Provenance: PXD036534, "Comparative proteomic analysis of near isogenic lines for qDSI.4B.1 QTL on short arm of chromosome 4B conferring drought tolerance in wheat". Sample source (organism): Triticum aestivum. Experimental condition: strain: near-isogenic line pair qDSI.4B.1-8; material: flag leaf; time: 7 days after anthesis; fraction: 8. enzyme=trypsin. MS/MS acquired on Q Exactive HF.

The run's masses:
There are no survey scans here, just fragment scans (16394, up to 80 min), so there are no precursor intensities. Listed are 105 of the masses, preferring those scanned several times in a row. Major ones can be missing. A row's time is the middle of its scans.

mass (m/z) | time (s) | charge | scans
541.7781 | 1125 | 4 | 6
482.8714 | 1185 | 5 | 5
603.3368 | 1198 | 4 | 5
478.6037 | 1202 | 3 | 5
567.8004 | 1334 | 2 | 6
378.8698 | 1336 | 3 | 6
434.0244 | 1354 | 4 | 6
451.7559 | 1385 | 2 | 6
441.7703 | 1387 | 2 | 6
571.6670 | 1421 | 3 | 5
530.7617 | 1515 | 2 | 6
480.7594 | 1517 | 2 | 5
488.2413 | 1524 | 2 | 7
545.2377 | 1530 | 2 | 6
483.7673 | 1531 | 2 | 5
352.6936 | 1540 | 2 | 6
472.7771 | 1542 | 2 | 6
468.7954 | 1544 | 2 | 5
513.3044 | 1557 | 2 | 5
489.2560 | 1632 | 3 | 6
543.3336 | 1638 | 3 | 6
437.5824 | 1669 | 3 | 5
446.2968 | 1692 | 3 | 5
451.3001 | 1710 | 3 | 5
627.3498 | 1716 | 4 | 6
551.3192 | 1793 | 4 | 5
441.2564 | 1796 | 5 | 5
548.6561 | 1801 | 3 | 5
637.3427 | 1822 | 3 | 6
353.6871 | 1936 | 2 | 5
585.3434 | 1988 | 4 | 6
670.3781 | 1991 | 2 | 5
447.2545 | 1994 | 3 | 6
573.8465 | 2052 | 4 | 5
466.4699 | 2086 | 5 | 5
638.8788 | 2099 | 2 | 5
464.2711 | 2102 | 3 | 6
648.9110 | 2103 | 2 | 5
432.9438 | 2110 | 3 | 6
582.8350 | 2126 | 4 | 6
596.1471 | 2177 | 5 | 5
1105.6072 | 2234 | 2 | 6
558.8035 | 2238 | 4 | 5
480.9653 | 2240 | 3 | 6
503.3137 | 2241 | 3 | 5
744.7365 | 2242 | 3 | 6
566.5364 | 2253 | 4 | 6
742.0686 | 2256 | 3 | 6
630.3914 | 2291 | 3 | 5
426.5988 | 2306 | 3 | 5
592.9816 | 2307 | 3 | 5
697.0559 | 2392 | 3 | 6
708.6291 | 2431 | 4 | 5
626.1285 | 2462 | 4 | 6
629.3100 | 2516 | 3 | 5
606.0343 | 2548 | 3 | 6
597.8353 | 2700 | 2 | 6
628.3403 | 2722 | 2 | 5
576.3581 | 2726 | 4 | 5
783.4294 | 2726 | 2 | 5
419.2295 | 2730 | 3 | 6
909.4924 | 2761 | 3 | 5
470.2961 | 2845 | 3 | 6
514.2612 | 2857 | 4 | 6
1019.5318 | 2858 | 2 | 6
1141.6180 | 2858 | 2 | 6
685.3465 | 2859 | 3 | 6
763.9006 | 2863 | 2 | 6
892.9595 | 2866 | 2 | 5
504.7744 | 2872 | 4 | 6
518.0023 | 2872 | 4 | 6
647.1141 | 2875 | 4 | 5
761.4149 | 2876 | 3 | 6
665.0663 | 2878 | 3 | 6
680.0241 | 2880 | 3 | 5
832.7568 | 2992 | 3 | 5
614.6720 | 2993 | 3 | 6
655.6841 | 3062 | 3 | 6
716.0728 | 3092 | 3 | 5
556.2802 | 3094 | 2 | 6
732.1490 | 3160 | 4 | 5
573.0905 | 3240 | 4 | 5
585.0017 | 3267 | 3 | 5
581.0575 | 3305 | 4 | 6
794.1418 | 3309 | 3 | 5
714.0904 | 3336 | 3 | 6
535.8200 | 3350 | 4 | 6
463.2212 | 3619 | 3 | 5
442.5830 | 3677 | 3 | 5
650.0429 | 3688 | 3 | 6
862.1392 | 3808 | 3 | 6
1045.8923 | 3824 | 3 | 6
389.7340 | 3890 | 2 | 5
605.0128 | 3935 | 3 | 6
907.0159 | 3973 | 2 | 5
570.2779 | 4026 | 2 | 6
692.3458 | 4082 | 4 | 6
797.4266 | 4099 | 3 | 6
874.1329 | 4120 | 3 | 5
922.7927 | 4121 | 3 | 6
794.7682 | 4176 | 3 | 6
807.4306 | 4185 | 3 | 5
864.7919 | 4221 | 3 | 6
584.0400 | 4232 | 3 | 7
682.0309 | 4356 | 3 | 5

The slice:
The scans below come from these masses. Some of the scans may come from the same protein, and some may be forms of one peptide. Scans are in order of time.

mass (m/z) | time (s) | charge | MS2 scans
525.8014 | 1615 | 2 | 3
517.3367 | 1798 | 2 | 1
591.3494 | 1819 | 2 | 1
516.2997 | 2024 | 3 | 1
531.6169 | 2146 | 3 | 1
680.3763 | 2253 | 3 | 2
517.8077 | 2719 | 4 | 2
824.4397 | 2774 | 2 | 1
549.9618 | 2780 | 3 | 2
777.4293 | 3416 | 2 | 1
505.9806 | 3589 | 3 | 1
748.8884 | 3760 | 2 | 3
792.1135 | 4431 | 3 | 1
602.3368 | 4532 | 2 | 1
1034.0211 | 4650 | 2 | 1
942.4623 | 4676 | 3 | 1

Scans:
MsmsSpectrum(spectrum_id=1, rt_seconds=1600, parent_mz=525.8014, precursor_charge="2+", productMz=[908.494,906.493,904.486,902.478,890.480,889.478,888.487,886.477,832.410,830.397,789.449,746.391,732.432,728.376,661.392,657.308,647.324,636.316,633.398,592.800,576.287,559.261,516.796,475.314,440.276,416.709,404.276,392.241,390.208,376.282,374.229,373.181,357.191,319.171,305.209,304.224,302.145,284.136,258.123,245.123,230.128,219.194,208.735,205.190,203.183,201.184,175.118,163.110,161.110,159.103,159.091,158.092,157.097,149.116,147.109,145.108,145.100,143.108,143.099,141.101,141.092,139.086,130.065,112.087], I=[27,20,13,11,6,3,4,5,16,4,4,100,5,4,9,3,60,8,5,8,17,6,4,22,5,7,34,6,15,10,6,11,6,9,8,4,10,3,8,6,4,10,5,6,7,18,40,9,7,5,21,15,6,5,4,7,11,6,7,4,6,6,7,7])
Possible peptides:
1. [+304.2054]-VAWAGSR, probability 99%
Source protein: Acyl-coenzyme A oxidase (CFC21_106354, A0A9R1ME11)
Peak assignments: 112.087 = imm. R-17, 158.092 = y1-17, 159.091 = imm. W, 175.118 = y1, 230.128 = int. AW-28, 245.123 = y2-17, 258.123 = int. AW, 302.145 = y3-17, 319.171 = y3, 373.181 = y4-17, 376.282 = a1, 390.208 = y4, 404.276 = b1, 475.314 = b2, 516.796 = prec-18^2, 559.261 = y5-17, 576.287 = y5, 633.398 = a3, 647.324 = y6, 661.392 = b3, 732.432 = b4, 789.449 = b5

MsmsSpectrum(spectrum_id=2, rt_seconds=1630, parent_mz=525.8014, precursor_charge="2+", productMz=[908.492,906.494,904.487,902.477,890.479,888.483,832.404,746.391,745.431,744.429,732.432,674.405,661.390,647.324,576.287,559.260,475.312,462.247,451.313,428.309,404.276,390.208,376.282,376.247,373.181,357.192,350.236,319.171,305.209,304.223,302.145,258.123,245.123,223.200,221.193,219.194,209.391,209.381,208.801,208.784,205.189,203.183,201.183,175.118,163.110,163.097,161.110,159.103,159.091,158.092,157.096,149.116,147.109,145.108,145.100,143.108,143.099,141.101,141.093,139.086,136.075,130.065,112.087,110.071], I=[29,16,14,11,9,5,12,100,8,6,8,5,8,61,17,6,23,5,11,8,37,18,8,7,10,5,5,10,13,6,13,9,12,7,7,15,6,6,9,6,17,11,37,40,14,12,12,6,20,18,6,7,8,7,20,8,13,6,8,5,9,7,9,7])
The same precursor as scan 1. Shared peaks include that scan's b2, b3, b4, y1, y3, y4, y5 and y6.
Possible peptides:
1. [+304.2054]-VAWAGSR, probability 98%
Source protein: Acyl-coenzyme A oxidase (CFC21_106354, A0A9R1ME11)
Peak assignments: 112.087 = imm. R-17, 158.092 = y1-17, 159.091 = imm. W, 175.118 = y1, 245.123 = y2-17, 302.145 = y3-17, 319.171 = y3, 373.181 = y4-17, 376.282 = a1, 390.208 = y4, 404.276 = b1, 475.312 = b2, 559.260 = y5-17, 576.287 = y5, 647.324 = y6, 661.390 = b3, 732.432 = b4

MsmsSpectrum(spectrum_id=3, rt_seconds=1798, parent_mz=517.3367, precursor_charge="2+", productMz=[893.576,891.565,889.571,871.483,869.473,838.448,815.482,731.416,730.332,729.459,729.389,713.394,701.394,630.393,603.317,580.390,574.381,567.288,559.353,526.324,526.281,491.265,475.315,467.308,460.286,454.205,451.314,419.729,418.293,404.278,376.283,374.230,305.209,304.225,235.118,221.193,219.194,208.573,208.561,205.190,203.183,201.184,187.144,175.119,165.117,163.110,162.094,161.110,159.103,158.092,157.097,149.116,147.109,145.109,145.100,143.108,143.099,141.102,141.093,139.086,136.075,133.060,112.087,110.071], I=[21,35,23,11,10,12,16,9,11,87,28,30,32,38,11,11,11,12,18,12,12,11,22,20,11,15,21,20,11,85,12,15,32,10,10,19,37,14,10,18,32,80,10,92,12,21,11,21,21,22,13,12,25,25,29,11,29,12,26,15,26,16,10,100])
Possible peptides:
1. [+304.2054]-VAVATIR, probability 25%
2. [+304.2054]-VAVALTR, probability 10%
3. [+304.2054]-VVATALR, probability 5%
4. anything else, probability 60%
The fragments do not clearly separate these candidates.
Source protein: non-specific serine/threonine protein kinase (LOC123135806, A0A3B6PHU6), if the peptide is right
Peak assignments, assuming the first: 112.087 = imm. R-17, 158.092 = y1-17, 175.119 = y1, 305.209 = whole tag, 376.283 = a1, 404.278 = b1, 460.286 = y4, 475.315 = b2, 559.353 = y5, 574.381 = b3, 630.393 = y6

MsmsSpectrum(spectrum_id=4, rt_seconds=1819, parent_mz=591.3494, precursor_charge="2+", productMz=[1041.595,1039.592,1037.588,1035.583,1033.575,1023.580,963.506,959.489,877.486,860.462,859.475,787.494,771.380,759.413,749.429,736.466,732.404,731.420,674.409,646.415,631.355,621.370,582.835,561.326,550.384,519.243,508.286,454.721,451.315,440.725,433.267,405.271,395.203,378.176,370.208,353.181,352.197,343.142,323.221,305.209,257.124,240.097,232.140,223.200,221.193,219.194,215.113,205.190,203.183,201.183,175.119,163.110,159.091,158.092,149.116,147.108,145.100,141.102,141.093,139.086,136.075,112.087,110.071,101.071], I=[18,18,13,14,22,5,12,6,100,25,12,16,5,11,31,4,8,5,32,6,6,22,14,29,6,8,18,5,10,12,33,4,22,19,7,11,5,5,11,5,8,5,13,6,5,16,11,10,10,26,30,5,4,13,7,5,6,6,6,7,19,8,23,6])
Possible peptides:
1. [+304.2054]-QQLIYGR, probability 99%
Source protein: mitochondrial processing peptidase (LOC123098263, A0A3B6JNG4)
Peak assignments: 101.071 = imm. Q, 112.087 = imm. R-17, 136.075 = imm. Y, 158.092 = y1-17, 175.119 = y1, 215.113 = y2-17, 232.140 = y2, 378.176 = y3-17, 395.203 = y3, 405.271 = a1, 433.267 = b1, 508.286 = y4, 561.326 = b2, 582.835 = prec-17^2, 621.370 = y5, 646.415 = a3, 674.409 = b3, 732.404 = y6-17, 749.429 = y6, 787.494 = b4

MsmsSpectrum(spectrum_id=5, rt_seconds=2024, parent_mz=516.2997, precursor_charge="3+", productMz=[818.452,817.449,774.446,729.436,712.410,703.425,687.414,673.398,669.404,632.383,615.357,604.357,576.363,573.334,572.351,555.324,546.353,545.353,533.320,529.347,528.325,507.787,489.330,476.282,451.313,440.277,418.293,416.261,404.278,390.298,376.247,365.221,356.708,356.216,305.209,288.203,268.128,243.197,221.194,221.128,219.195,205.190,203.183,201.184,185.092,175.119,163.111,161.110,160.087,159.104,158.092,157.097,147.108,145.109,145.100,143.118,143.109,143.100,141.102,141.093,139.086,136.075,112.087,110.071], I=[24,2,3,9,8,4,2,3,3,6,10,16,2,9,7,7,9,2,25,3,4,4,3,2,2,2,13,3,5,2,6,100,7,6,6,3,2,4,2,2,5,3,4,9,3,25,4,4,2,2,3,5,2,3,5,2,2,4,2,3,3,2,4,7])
Possible peptides:
1. [+304.2054]-IDAVDPSTIRR, probability 99%
Source protein: mitochondrial processing peptidase (LOC123098263, A0A3B6JNG4)
Peak assignments: 112.087 = imm. R-17, 157.097 = int. PS-28, 158.092 = y1-17, 175.119 = y1, 185.092 = int. PS, 305.209 = whole tag, 356.216 = y6-18^2, 356.708 = y6-17^2, 365.221 = y6^2, 390.298 = a1, 418.293 = b1, 507.787 = y9^2, 528.325 = y4-17, 533.320 = b2, 545.353 = y4, 555.324 = int. PSTIR, 576.363 = a3, 604.357 = b3, 615.357 = y5-17, 632.383 = y5, 703.425 = b4, 712.410 = y6-17, 729.436 = y6, 818.452 = b5

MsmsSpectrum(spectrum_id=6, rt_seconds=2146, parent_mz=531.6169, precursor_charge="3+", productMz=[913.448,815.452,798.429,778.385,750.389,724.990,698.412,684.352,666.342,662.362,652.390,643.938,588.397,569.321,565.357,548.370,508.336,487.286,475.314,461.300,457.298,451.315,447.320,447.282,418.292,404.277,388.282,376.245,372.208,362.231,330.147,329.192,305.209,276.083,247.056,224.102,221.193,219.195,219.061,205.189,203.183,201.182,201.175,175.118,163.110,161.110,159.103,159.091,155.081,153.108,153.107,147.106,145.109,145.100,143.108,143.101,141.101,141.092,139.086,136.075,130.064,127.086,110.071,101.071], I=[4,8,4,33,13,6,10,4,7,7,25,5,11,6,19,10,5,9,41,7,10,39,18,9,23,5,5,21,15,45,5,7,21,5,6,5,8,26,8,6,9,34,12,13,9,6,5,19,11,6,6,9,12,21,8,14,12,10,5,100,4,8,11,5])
Possible peptides:
1. [+304.2054]-GIGPC[+45.9877]YSNK[+304.2054], probability 99%
Source protein: Adenylosuccinate synthetase, chloroplastic (PURA, I3NM44)
Peak assignments: 136.075 = imm. Y, 305.209 = whole tag, 362.231 = b1, 447.320 = a2, 451.315 = y1, 475.314 = b2, 565.357 = y2, 652.390 = y3, 750.389 = a5, 778.385 = b5, 798.429 = y4-17, 815.452 = y4

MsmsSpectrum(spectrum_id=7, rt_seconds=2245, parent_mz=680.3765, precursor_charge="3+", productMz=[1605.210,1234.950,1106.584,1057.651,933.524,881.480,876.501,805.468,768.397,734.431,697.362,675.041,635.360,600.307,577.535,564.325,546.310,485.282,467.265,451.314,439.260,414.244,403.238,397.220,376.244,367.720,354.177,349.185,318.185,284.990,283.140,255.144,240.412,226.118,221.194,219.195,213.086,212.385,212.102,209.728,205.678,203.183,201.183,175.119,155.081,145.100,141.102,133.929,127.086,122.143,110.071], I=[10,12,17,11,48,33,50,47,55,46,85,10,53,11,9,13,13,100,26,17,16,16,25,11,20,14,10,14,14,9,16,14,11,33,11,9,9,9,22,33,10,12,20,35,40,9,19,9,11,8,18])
Possible peptides:
1. [+304.2054]-ASTAVAAGPGAIAPDAPAAR, probability 99%
Source protein: mitochondrial processing peptidase (LOC123098263, A0A3B6JNG4)
Peak assignments: 127.086 = int. GP-28, 155.081 = int. GP, 175.119 = y1, 212.102 = int. GPG, 213.086 = int. PD, 226.118 = int. AGP, 283.140 = int. AGPG, 349.185 = y7^2, 376.244 = b1, 397.220 = y4-17, 414.244 = y4, 485.282 = y5, 546.310 = b3-18, 564.325 = b3, 600.307 = y6, 635.360 = b4, 697.362 = y7, 734.431 = b5, 768.397 = y8, 805.468 = b6, 876.501 = b7, 881.480 = y9, 933.524 = b8, 1106.584 = y12

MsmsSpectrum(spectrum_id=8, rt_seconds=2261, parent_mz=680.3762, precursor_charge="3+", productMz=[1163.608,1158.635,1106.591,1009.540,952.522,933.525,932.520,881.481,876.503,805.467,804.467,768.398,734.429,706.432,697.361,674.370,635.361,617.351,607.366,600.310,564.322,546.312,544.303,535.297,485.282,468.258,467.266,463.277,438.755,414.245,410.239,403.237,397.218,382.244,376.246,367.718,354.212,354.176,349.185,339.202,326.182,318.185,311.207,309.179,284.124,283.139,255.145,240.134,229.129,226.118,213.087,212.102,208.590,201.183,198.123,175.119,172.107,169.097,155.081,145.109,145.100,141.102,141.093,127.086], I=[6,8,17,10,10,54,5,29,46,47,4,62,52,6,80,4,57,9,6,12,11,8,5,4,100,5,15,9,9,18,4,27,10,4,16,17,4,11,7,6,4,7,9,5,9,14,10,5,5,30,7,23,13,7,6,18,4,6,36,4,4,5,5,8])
The same precursor as scan 7 and at about the same time. The peaks in common include that scan's y4, y5, y6, y7, y7^2, y8, y9 and y12.
Possible peptides:
1. [+304.2054]-ASTAVAAGPGAIAPDAPAAR, probability 99%
Source protein: mitochondrial processing peptidase (LOC123098263, A0A3B6JNG4)
Peak assignments: 127.086 = int. GP-28, 141.102 = int. AP-28, 155.081 = int. GP, 169.097 = int. AP, 175.119 = y1, 212.102 = int. GPG, 213.087 = int. PD, 226.118 = int. AGP, 229.129 = y2-17, 240.134 = int. APA, 283.139 = int. AGPG, 284.124 = int. APD, 339.202 = int. PGAI, 349.185 = y7^2, 376.246 = b1, 397.218 = y4-17, 410.239 = int. PGAIA, 414.245 = y4, 463.277 = b2, 468.258 = y5-17, 485.282 = y5, 546.312 = b3-18, 564.322 = b3, 600.310 = y6, 607.366 = a4, 617.351 = b4-18, 635.361 = b4, 674.370 = prec-18^3, 697.361 = y7, 706.432 = a5, 734.429 = b5, 768.398 = y8, 805.467 = b6, 876.503 = b7, 881.481 = y9, 933.525 = b8, 952.522 = y10, 1009.540 = y11, 1106.591 = y12, 1158.635 = b11, 1163.608 = y13

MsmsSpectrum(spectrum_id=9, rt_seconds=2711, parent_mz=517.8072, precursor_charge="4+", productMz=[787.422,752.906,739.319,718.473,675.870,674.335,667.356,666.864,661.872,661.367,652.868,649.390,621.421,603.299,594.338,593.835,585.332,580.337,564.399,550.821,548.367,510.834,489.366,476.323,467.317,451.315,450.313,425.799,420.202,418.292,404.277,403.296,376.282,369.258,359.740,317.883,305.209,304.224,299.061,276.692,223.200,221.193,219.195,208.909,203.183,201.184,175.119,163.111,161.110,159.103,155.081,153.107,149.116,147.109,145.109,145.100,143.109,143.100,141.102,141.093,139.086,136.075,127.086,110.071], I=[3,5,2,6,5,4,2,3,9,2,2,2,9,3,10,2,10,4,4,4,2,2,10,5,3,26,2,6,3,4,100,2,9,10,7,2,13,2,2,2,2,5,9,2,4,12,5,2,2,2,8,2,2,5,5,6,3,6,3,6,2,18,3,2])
Possible peptides:
1. [+304.2054]-K[+304.2054]LTC[+45.9877]SYPGIK[+304.2054], probability 99%
Source protein: Phosphoribulokinase, chloroplastic (P26302)
Peak assignments: 136.075 = imm. Y, 305.209 = whole tag, 359.740 = y4^2, 369.258 = b1^2, 425.799 = b2^2, 451.315 = y1, 467.317 = b3-18^2, 476.323 = b3^2, 550.821 = b4^2, 564.399 = y2, 585.332 = b5-18^2, 594.338 = b5^2, 621.421 = y3, 666.864 = b6-18^2, 667.356 = b6-17^2, 675.870 = b6^2, 718.473 = y4, 752.906 = b8^2

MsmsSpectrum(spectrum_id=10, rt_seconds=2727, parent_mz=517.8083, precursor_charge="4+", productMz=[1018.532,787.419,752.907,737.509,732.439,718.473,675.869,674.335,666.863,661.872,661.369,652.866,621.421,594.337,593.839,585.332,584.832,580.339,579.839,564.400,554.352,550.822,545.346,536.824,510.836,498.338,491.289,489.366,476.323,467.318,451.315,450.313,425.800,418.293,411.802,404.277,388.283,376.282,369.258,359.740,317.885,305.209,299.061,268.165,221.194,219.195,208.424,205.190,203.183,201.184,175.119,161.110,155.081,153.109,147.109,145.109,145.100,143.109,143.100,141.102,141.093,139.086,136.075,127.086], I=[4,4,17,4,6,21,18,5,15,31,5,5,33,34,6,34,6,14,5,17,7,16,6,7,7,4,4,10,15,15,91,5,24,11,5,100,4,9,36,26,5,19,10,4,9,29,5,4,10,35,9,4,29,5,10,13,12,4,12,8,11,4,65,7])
The same precursor as scan 9 and at about the same time. The peaks in common include scan 9's b5^2, b6^2, b8^2, y1, y2, y3, y4 and y4^2.
Possible peptides:
1. [+304.2054]-K[+304.2054]LTC[+45.9877]SYPGIK[+304.2054], probability 99%
Source protein: Phosphoribulokinase, chloroplastic (P26302)
Peak assignments: 127.086 = int. PG-28, 136.075 = imm. Y, 155.081 = int. PG, 268.165 = int. PGI, 305.209 = whole tag, 359.740 = y4^2, 369.258 = b1^2, 425.800 = b2^2, 451.315 = y1, 467.318 = b3-18^2, 476.323 = b3^2, 550.822 = b4^2, 564.400 = y2, 585.332 = b5-18^2, 594.337 = b5^2, 621.421 = y3, 666.863 = b6-18^2, 675.869 = b6^2, 718.473 = y4, 737.509 = b1, 752.907 = b8^2

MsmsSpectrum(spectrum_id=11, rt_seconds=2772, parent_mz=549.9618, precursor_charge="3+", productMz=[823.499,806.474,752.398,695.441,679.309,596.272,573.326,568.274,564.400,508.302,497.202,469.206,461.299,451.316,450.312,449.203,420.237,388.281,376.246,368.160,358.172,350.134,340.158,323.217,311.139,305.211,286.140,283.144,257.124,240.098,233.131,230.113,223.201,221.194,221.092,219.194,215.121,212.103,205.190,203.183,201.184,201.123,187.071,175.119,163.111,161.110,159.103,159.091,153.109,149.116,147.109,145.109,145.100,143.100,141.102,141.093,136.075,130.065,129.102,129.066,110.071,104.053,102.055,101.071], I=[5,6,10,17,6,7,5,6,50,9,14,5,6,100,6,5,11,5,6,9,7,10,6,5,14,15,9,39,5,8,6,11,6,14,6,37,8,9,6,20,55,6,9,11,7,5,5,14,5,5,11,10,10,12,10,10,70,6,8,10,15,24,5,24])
Possible peptides:
1. FYGEVTQQMLK[+304.2054], probability 99%
Source protein: Phosphoribulokinase, chloroplastic (P26302)
Peak assignments: 101.071 = imm. Q, 102.055 = imm. E, 104.053 = imm. M, 136.075 = imm. Y, 187.071 = int. GE, 201.123 = int. VT, 212.103 = int. TQ-18, 221.092 = int. YG, 230.113 = int. TQ, 257.124 = int. QQ, 283.144 = a2, 286.140 = int. GEV, 305.211 = whole tag, 311.139 = b2, 340.158 = int. TQQ-18, 350.134 = int. YGE, 358.172 = int. TQQ, 368.160 = b3, 449.203 = int. YGEV, 451.316 = y1, 469.206 = a4, 497.202 = b4, 564.400 = y2, 568.274 = a5, 596.272 = b5, 679.309 = b6-18, 695.441 = y3, 806.474 = y4-17, 823.499 = y4

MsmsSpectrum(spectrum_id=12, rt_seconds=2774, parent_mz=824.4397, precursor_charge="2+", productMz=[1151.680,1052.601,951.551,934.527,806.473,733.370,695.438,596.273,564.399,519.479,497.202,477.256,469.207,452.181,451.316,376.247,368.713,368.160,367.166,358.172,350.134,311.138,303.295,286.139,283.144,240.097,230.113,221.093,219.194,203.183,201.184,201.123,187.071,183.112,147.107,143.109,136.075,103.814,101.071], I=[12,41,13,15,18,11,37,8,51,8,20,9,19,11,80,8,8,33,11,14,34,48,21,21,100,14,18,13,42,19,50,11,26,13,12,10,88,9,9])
Same neutral mass as scan 11, at another charge and at about the same time. Shared peaks include that scan's b2, b3, b4, b5, y1, y2 and y3.
Possible peptides:
1. FYGEVTQQMLK[+304.2054], probability 99%
Source protein: Phosphoribulokinase, chloroplastic (P26302)
Peak assignments: 101.071 = imm. Q, 136.075 = imm. Y, 183.112 = int. VT-18, 187.071 = int. GE, 201.123 = int. VT, 221.093 = int. YG, 230.113 = int. TQ, 283.144 = a2, 286.139 = int. GEV, 311.138 = b2, 350.134 = int. YGE, 358.172 = int. TQQ, 368.160 = b3, 451.316 = y1, 469.207 = a4, 497.202 = b4, 564.399 = y2, 596.273 = b5, 695.438 = y3, 806.473 = y4-17, 934.527 = y5-17, 951.551 = y5, 1052.601 = y6, 1151.680 = y7

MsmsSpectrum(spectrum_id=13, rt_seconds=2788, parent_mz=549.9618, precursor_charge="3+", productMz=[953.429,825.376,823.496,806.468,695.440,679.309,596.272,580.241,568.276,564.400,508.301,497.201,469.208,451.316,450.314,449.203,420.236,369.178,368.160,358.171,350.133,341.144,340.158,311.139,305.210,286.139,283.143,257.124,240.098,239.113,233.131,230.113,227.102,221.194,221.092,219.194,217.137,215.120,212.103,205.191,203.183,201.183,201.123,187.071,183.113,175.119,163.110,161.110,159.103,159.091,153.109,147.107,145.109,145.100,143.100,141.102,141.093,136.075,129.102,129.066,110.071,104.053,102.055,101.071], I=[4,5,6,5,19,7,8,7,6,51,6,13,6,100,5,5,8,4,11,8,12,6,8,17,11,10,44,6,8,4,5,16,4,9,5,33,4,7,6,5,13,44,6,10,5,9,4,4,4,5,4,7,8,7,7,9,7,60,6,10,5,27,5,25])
The same precursor as scan 11 and at about the same time. The peaks in common include scan 11's b2, b3, b4, b5, y1, y2, y3 and y4.
Possible peptides:
1. FYGEVTQQMLK[+304.2054], probability 99%
Source protein: Phosphoribulokinase, chloroplastic (P26302)
Peak assignments: 101.071 = imm. Q, 102.055 = imm. E, 104.053 = imm. M, 136.075 = imm. Y, 183.113 = int. VT-18, 187.071 = int. GE, 201.123 = int. VT, 212.103 = int. TQ-18, 221.092 = int. YG, 230.113 = int. TQ, 257.124 = int. QQ, 283.143 = a2, 286.139 = int. GEV, 305.210 = whole tag, 311.139 = b2, 340.158 = int. TQQ-18, 350.133 = int. YGE, 358.171 = int. TQQ, 368.160 = b3, 449.203 = int. YGEV, 451.316 = y1, 469.208 = a4, 497.201 = b4, 564.400 = y2, 568.276 = a5, 596.272 = b5, 679.309 = b6-18, 695.440 = y3, 806.468 = y4-17, 823.496 = y4, 825.376 = b7, 953.429 = b8

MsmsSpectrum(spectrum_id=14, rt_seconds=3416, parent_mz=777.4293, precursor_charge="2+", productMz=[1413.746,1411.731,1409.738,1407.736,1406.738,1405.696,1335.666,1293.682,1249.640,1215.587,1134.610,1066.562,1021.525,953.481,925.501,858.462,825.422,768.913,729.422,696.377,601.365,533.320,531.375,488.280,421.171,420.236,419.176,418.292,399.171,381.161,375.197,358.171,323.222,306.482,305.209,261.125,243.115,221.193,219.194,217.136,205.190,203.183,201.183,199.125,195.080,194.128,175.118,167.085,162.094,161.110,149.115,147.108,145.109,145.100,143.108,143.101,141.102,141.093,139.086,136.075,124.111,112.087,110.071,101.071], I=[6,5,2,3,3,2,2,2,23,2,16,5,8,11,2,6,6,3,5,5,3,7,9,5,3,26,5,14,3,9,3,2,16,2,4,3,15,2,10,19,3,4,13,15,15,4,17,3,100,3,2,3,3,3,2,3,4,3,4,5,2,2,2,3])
Possible peptides:
1. [+304.2054]-DLYEQIIAER, probability 99%
Source protein: Phosphoribulokinase, chloroplastic (P26302)
Peak assignments: 101.071 = imm. Q, 112.087 = imm. R-17, 136.075 = imm. Y, 175.118 = y1, 305.209 = whole tag, 358.171 = y3-17, 375.197 = y3, 420.236 = b1, 421.171 = int. YEQ, 488.280 = y4, 533.320 = b2, 601.365 = y5, 696.377 = b3, 729.422 = y6, 768.913 = prec-17^2, 825.422 = b4, 858.462 = y7, 953.481 = b5, 1021.525 = y8, 1066.562 = b6, 1134.610 = y9

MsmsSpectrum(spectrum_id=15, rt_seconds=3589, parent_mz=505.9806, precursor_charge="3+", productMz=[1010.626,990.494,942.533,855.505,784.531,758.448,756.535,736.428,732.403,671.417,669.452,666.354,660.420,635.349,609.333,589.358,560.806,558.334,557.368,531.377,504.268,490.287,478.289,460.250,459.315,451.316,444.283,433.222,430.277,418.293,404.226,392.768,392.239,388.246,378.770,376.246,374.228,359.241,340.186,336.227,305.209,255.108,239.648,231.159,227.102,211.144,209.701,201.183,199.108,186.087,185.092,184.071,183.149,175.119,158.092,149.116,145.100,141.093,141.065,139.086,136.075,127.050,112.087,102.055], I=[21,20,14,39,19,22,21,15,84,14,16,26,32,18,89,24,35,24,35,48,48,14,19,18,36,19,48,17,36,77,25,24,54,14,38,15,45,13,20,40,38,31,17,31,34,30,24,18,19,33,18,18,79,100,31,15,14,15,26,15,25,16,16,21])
Possible peptides:
1. [+304.2054]-RIPIPELFAR, probability 99%
Source protein: mitochondrial processing peptidase (LOC123098263, A0A3B6JNG4)
Peak assignments: 102.055 = imm. E, 112.087 = imm. R-17, 158.092 = y1-17, 175.119 = y1, 231.159 = b1^2, 305.209 = whole tag, 336.227 = b3^2, 340.186 = int. IPE, 392.768 = b4^2, 557.368 = b2-17, 635.349 = y5, 671.417 = b9^2, 732.403 = y6, 756.535 = a4, 784.531 = b4, 942.533 = y8, 1010.626 = b6

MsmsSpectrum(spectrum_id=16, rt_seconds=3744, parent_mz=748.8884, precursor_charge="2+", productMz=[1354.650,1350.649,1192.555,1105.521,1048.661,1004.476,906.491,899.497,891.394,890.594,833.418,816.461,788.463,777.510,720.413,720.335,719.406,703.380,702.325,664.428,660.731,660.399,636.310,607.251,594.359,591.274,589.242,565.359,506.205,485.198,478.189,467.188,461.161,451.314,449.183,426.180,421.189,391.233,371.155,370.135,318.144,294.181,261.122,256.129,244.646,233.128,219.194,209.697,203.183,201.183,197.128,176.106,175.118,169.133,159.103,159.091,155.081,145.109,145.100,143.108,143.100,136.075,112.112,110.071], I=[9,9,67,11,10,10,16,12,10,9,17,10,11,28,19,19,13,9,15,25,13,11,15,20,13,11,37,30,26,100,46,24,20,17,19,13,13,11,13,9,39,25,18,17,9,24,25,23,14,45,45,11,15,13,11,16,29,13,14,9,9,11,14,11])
Possible peptides:
1. [+304.2054]-STINWIPC[+45.9877]GR, probability 90%
Source protein: Phosphoribulokinase, chloroplastic (P26302)
Peak assignments: 159.091 = imm. W, 175.118 = y1, 461.161 = y4-17, 478.189 = y4, 591.274 = y5, 703.380 = b4-17, 720.413 = b4, 891.394 = y7, 906.491 = b5, 1004.476 = y8, 1105.521 = y9

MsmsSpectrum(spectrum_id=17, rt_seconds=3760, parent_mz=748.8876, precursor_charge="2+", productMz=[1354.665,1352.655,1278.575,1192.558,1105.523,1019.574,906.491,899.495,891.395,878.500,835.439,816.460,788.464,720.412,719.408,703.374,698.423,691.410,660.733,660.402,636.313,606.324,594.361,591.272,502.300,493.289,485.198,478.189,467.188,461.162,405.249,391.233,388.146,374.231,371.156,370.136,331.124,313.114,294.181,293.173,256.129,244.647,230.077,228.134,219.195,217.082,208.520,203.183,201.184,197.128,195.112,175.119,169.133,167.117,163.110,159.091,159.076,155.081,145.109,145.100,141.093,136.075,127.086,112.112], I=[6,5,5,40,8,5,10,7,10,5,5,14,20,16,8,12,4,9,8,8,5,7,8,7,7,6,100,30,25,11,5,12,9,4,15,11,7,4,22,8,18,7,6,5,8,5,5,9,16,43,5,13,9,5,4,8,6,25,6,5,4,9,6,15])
The same precursor as scan 16 and at about the same time. Shared peaks include scan 16's b4, b5, y1, y4, y5, y7 and y9.
Possible peptides:
1. [+304.2054]-STINWIPC[+45.9877]GR, probability 99%
Source protein: Phosphoribulokinase, chloroplastic (P26302)
Peak assignments: 159.091 = imm. W, 175.119 = y1, 461.162 = y4-17, 478.189 = y4, 493.289 = b2, 591.272 = y5, 720.412 = b4, 878.500 = a5, 891.395 = y7, 906.491 = b5, 1019.574 = b6, 1105.523 = y9

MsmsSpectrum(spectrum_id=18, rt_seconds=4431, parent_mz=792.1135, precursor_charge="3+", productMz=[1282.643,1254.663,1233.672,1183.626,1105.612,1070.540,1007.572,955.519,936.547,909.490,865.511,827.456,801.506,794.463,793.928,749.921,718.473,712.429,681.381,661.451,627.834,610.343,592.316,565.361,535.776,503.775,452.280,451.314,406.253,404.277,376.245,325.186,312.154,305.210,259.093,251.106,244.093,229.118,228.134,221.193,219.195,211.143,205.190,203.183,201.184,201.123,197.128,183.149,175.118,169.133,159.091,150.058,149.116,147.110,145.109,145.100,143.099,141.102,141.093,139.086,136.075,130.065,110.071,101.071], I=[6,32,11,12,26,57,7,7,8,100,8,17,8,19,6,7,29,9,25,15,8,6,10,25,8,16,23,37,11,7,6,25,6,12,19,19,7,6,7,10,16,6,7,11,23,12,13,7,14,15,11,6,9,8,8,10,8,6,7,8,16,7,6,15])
Possible peptides:
1. [+304.2054]-FIFDQDIAIAAM[+15.9949]GPIK[+304.2054], probability 99%
Source protein: mitochondrial processing peptidase (LOC123098263, A0A3B6JNG4)
Peak assignments: 101.071 = imm. Q, 305.210 = whole tag, 451.314 = y1, 452.280 = b1, 565.361 = b2, 661.451 = y3, 712.429 = b3, 718.473 = y4, 801.506 = y5-64, 827.456 = b4, 865.511 = y5, 936.547 = y6, 955.519 = b5, 1007.572 = y7, 1070.540 = b6, 1183.626 = b7, 1254.663 = b8

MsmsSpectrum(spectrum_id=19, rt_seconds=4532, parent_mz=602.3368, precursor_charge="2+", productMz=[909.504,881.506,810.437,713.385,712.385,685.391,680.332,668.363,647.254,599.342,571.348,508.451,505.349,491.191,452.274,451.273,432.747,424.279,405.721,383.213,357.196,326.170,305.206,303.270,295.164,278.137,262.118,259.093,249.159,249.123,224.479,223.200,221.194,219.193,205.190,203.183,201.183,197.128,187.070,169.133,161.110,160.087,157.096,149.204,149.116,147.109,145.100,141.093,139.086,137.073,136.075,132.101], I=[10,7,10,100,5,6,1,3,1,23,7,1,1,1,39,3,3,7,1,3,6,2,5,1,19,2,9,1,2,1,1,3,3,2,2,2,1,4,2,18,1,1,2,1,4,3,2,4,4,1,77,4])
Possible peptides:
1. [+304.2054]-FFNPVYL, probability 99%
Source protein: Phosphoribulokinase, chloroplastic (P26302)
Peak assignments: 132.101 = y1, 136.075 = imm. Y, 169.133 = int. PV-28, 197.128 = int. PV, 262.118 = int. FN, 295.164 = y2, 424.279 = a1, 452.274 = b1, 571.348 = a2, 599.342 = b2, 685.391 = a3, 713.385 = b3, 810.437 = b4, 881.506 = a5, 909.504 = b5

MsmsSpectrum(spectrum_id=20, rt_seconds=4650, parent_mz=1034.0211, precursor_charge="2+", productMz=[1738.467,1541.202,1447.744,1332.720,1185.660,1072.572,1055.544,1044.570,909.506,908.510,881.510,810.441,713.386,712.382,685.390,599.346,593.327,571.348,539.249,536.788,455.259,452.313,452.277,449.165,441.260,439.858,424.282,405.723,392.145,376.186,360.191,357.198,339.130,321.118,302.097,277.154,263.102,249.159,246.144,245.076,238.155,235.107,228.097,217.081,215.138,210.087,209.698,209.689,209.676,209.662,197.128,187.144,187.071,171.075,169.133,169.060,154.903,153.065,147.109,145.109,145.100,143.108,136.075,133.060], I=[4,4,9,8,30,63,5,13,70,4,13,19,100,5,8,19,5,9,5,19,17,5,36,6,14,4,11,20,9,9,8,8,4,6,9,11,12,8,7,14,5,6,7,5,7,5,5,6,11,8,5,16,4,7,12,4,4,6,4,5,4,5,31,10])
Against scan 19, the neutral mass is about 863.37 Da heavier. Recurring here: scan 19's b1, b2, b3, b4 and b5.
Possible peptides:
1. [+304.2054]-FFNPVYLFDEGSTIN, probability 99%
Source protein: Phosphoribulokinase, chloroplastic (P26302)
Peak assignments: 133.060 = y1, 136.075 = imm. Y, 169.060 = int. EG-18, 169.133 = int. PV-28, 187.071 = int. EG, 187.144 = int. TI-28, 197.128 = int. PV, 215.138 = int. TI, 217.081 = int. DE-28, 235.107 = int. FD-28, 245.076 = int. DE, 246.144 = y2, 249.159 = int. YL-28, 263.102 = int. FD, 277.154 = int. YL, 302.097 = int. DEG, 360.191 = int. PVY, 376.186 = int. LFD, 392.145 = int. FDE, 424.282 = a1, 449.165 = int. FDEG, 452.277 = b1, 539.249 = int. YLFD, 571.348 = a2, 599.346 = b2, 685.390 = a3, 713.386 = b3, 810.441 = b4, 881.510 = a5, 909.506 = b5, 1044.570 = a6, 1055.544 = b6-17, 1072.572 = b6, 1185.660 = b7, 1332.720 = b8, 1447.744 = b9

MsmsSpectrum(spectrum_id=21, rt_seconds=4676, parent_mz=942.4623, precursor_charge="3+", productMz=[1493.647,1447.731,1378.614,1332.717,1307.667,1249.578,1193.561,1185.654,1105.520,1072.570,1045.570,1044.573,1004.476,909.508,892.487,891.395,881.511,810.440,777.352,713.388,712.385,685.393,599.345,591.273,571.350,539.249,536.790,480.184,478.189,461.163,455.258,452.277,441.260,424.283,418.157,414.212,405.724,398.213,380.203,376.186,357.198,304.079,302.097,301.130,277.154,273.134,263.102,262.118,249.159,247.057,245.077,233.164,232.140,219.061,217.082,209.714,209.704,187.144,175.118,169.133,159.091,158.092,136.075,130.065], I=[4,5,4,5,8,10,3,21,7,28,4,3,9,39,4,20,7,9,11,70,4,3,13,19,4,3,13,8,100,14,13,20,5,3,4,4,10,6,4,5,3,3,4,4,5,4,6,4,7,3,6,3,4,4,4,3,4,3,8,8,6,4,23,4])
Compared with scan 20, this peptide measures about 758.34 Da heavier. The peaks in common include scan 20's b2, b3, b4, b5, b6, b7, b8 and b9. Moved by the same mass: scan 20's y1 to 891.395 (y7 here), y2 to 1004.476 (y8 here).
Possible peptides:
1. [+304.2054]-FFNPVYLFDEGSTINWIPC[+45.9877]GR, probability 99%
Source protein: Phosphoribulokinase, chloroplastic (P26302)
Peak assignments: 136.075 = imm. Y, 158.092 = y1-17, 159.091 = imm. W, 175.118 = y1, 217.082 = int. DE-28, 219.061 = int. PC[+45.9877]-28, 232.140 = y2, 245.077 = int. DE, 247.057 = int. PC[+45.9877], 249.159 = int. YL-28, 262.118 = int. FN, 263.102 = int. FD, 273.134 = int. NW-28, 277.154 = int. YL, 301.130 = int. NW, 302.097 = int. DEG, 304.079 = int. PC[+45.9877]G, 376.186 = int. LFD, 414.212 = int. INW, 424.283 = a1, 452.277 = b1, 461.163 = y4-17, 478.189 = y4, 539.249 = int. YLFD, 571.350 = a2, 591.273 = y5, 599.345 = b2, 685.393 = a3, 713.388 = b3, 777.352 = y6, 810.440 = b4, 881.511 = a5, 891.395 = y7, 892.487 = b5-17, 909.508 = b5, 1004.476 = y8, 1044.573 = a6, 1045.570 = a6 iso1, 1072.570 = b6, 1105.520 = y9, 1185.654 = b7, 1249.578 = y11, 1332.717 = b8, 1378.614 = y12, 1447.731 = b9, 1493.647 = y13

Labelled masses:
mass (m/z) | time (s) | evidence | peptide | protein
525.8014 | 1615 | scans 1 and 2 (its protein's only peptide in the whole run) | [+304.2054]-VAWAGSR | Acyl-coenzyme A oxidase (A0A9R1ME11) (rests on one peptide)
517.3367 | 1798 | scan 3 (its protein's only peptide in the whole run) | [+304.2054]-VAVATIR (only a guess) | non-specific serine/threonine protein kinase (A0A3B6PHU6), if the peptide is right (rests on one peptide)
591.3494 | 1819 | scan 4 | [+304.2054]-QQLIYGR | mitochondrial processing peptidase (A0A3B6JNG4)
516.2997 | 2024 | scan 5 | [+304.2054]-IDAVDPSTIRR | mitochondrial processing peptidase (A0A3B6JNG4)
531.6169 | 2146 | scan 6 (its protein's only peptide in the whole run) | [+304.2054]-GIGPC[+45.9877]YSNK[+304.2054] | PURA (rests on one peptide)
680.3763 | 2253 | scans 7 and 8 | [+304.2054]-ASTAVAAGPGAIAPDAPAAR | mitochondrial processing peptidase (A0A3B6JNG4)
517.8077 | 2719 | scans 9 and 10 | [+304.2054]-K[+304.2054]LTC[+45.9877]SYPGIK[+304.2054] | Phosphoribulokinase, chloroplastic (P26302)
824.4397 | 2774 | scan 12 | FYGEVTQQMLK[+304.2054] | Phosphoribulokinase, chloroplastic (P26302)
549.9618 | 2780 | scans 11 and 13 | FYGEVTQQMLK[+304.2054] | Phosphoribulokinase, chloroplastic (P26302)
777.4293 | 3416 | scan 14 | [+304.2054]-DLYEQIIAER | Phosphoribulokinase, chloroplastic (P26302)
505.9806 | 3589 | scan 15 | [+304.2054]-RIPIPELFAR | mitochondrial processing peptidase (A0A3B6JNG4)
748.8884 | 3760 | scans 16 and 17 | [+304.2054]-STINWIPC[+45.9877]GR | Phosphoribulokinase, chloroplastic (P26302)
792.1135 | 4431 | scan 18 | [+304.2054]-FIFDQDIAIAAM[+15.9949]GPIK[+304.2054] | mitochondrial processing peptidase (A0A3B6JNG4)
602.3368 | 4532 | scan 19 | [+304.2054]-FFNPVYL | Phosphoribulokinase, chloroplastic (P26302)
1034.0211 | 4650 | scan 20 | [+304.2054]-FFNPVYLFDEGSTIN | Phosphoribulokinase, chloroplastic (P26302)
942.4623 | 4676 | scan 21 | [+304.2054]-FFNPVYLFDEGSTINWIPC[+45.9877]GR | Phosphoribulokinase, chloroplastic (P26302)

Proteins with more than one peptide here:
- Scans 4, 5, 7, 8, 15 and 18: 5 peptides of mitochondrial processing peptidase (LOC123098263, A0A3B6JNG4). These scans cover residues 29-48, 467-494 and 499-514 of its 531 residues.
- Scans 9, 10, 11, 12, 13, 14, 16, 17, 19, 20 and 21: 7 peptides of Phosphoribulokinase, chloroplastic (P26302). These scans cover residues 279-309, 351-361 and 385-394 of its 404 residues.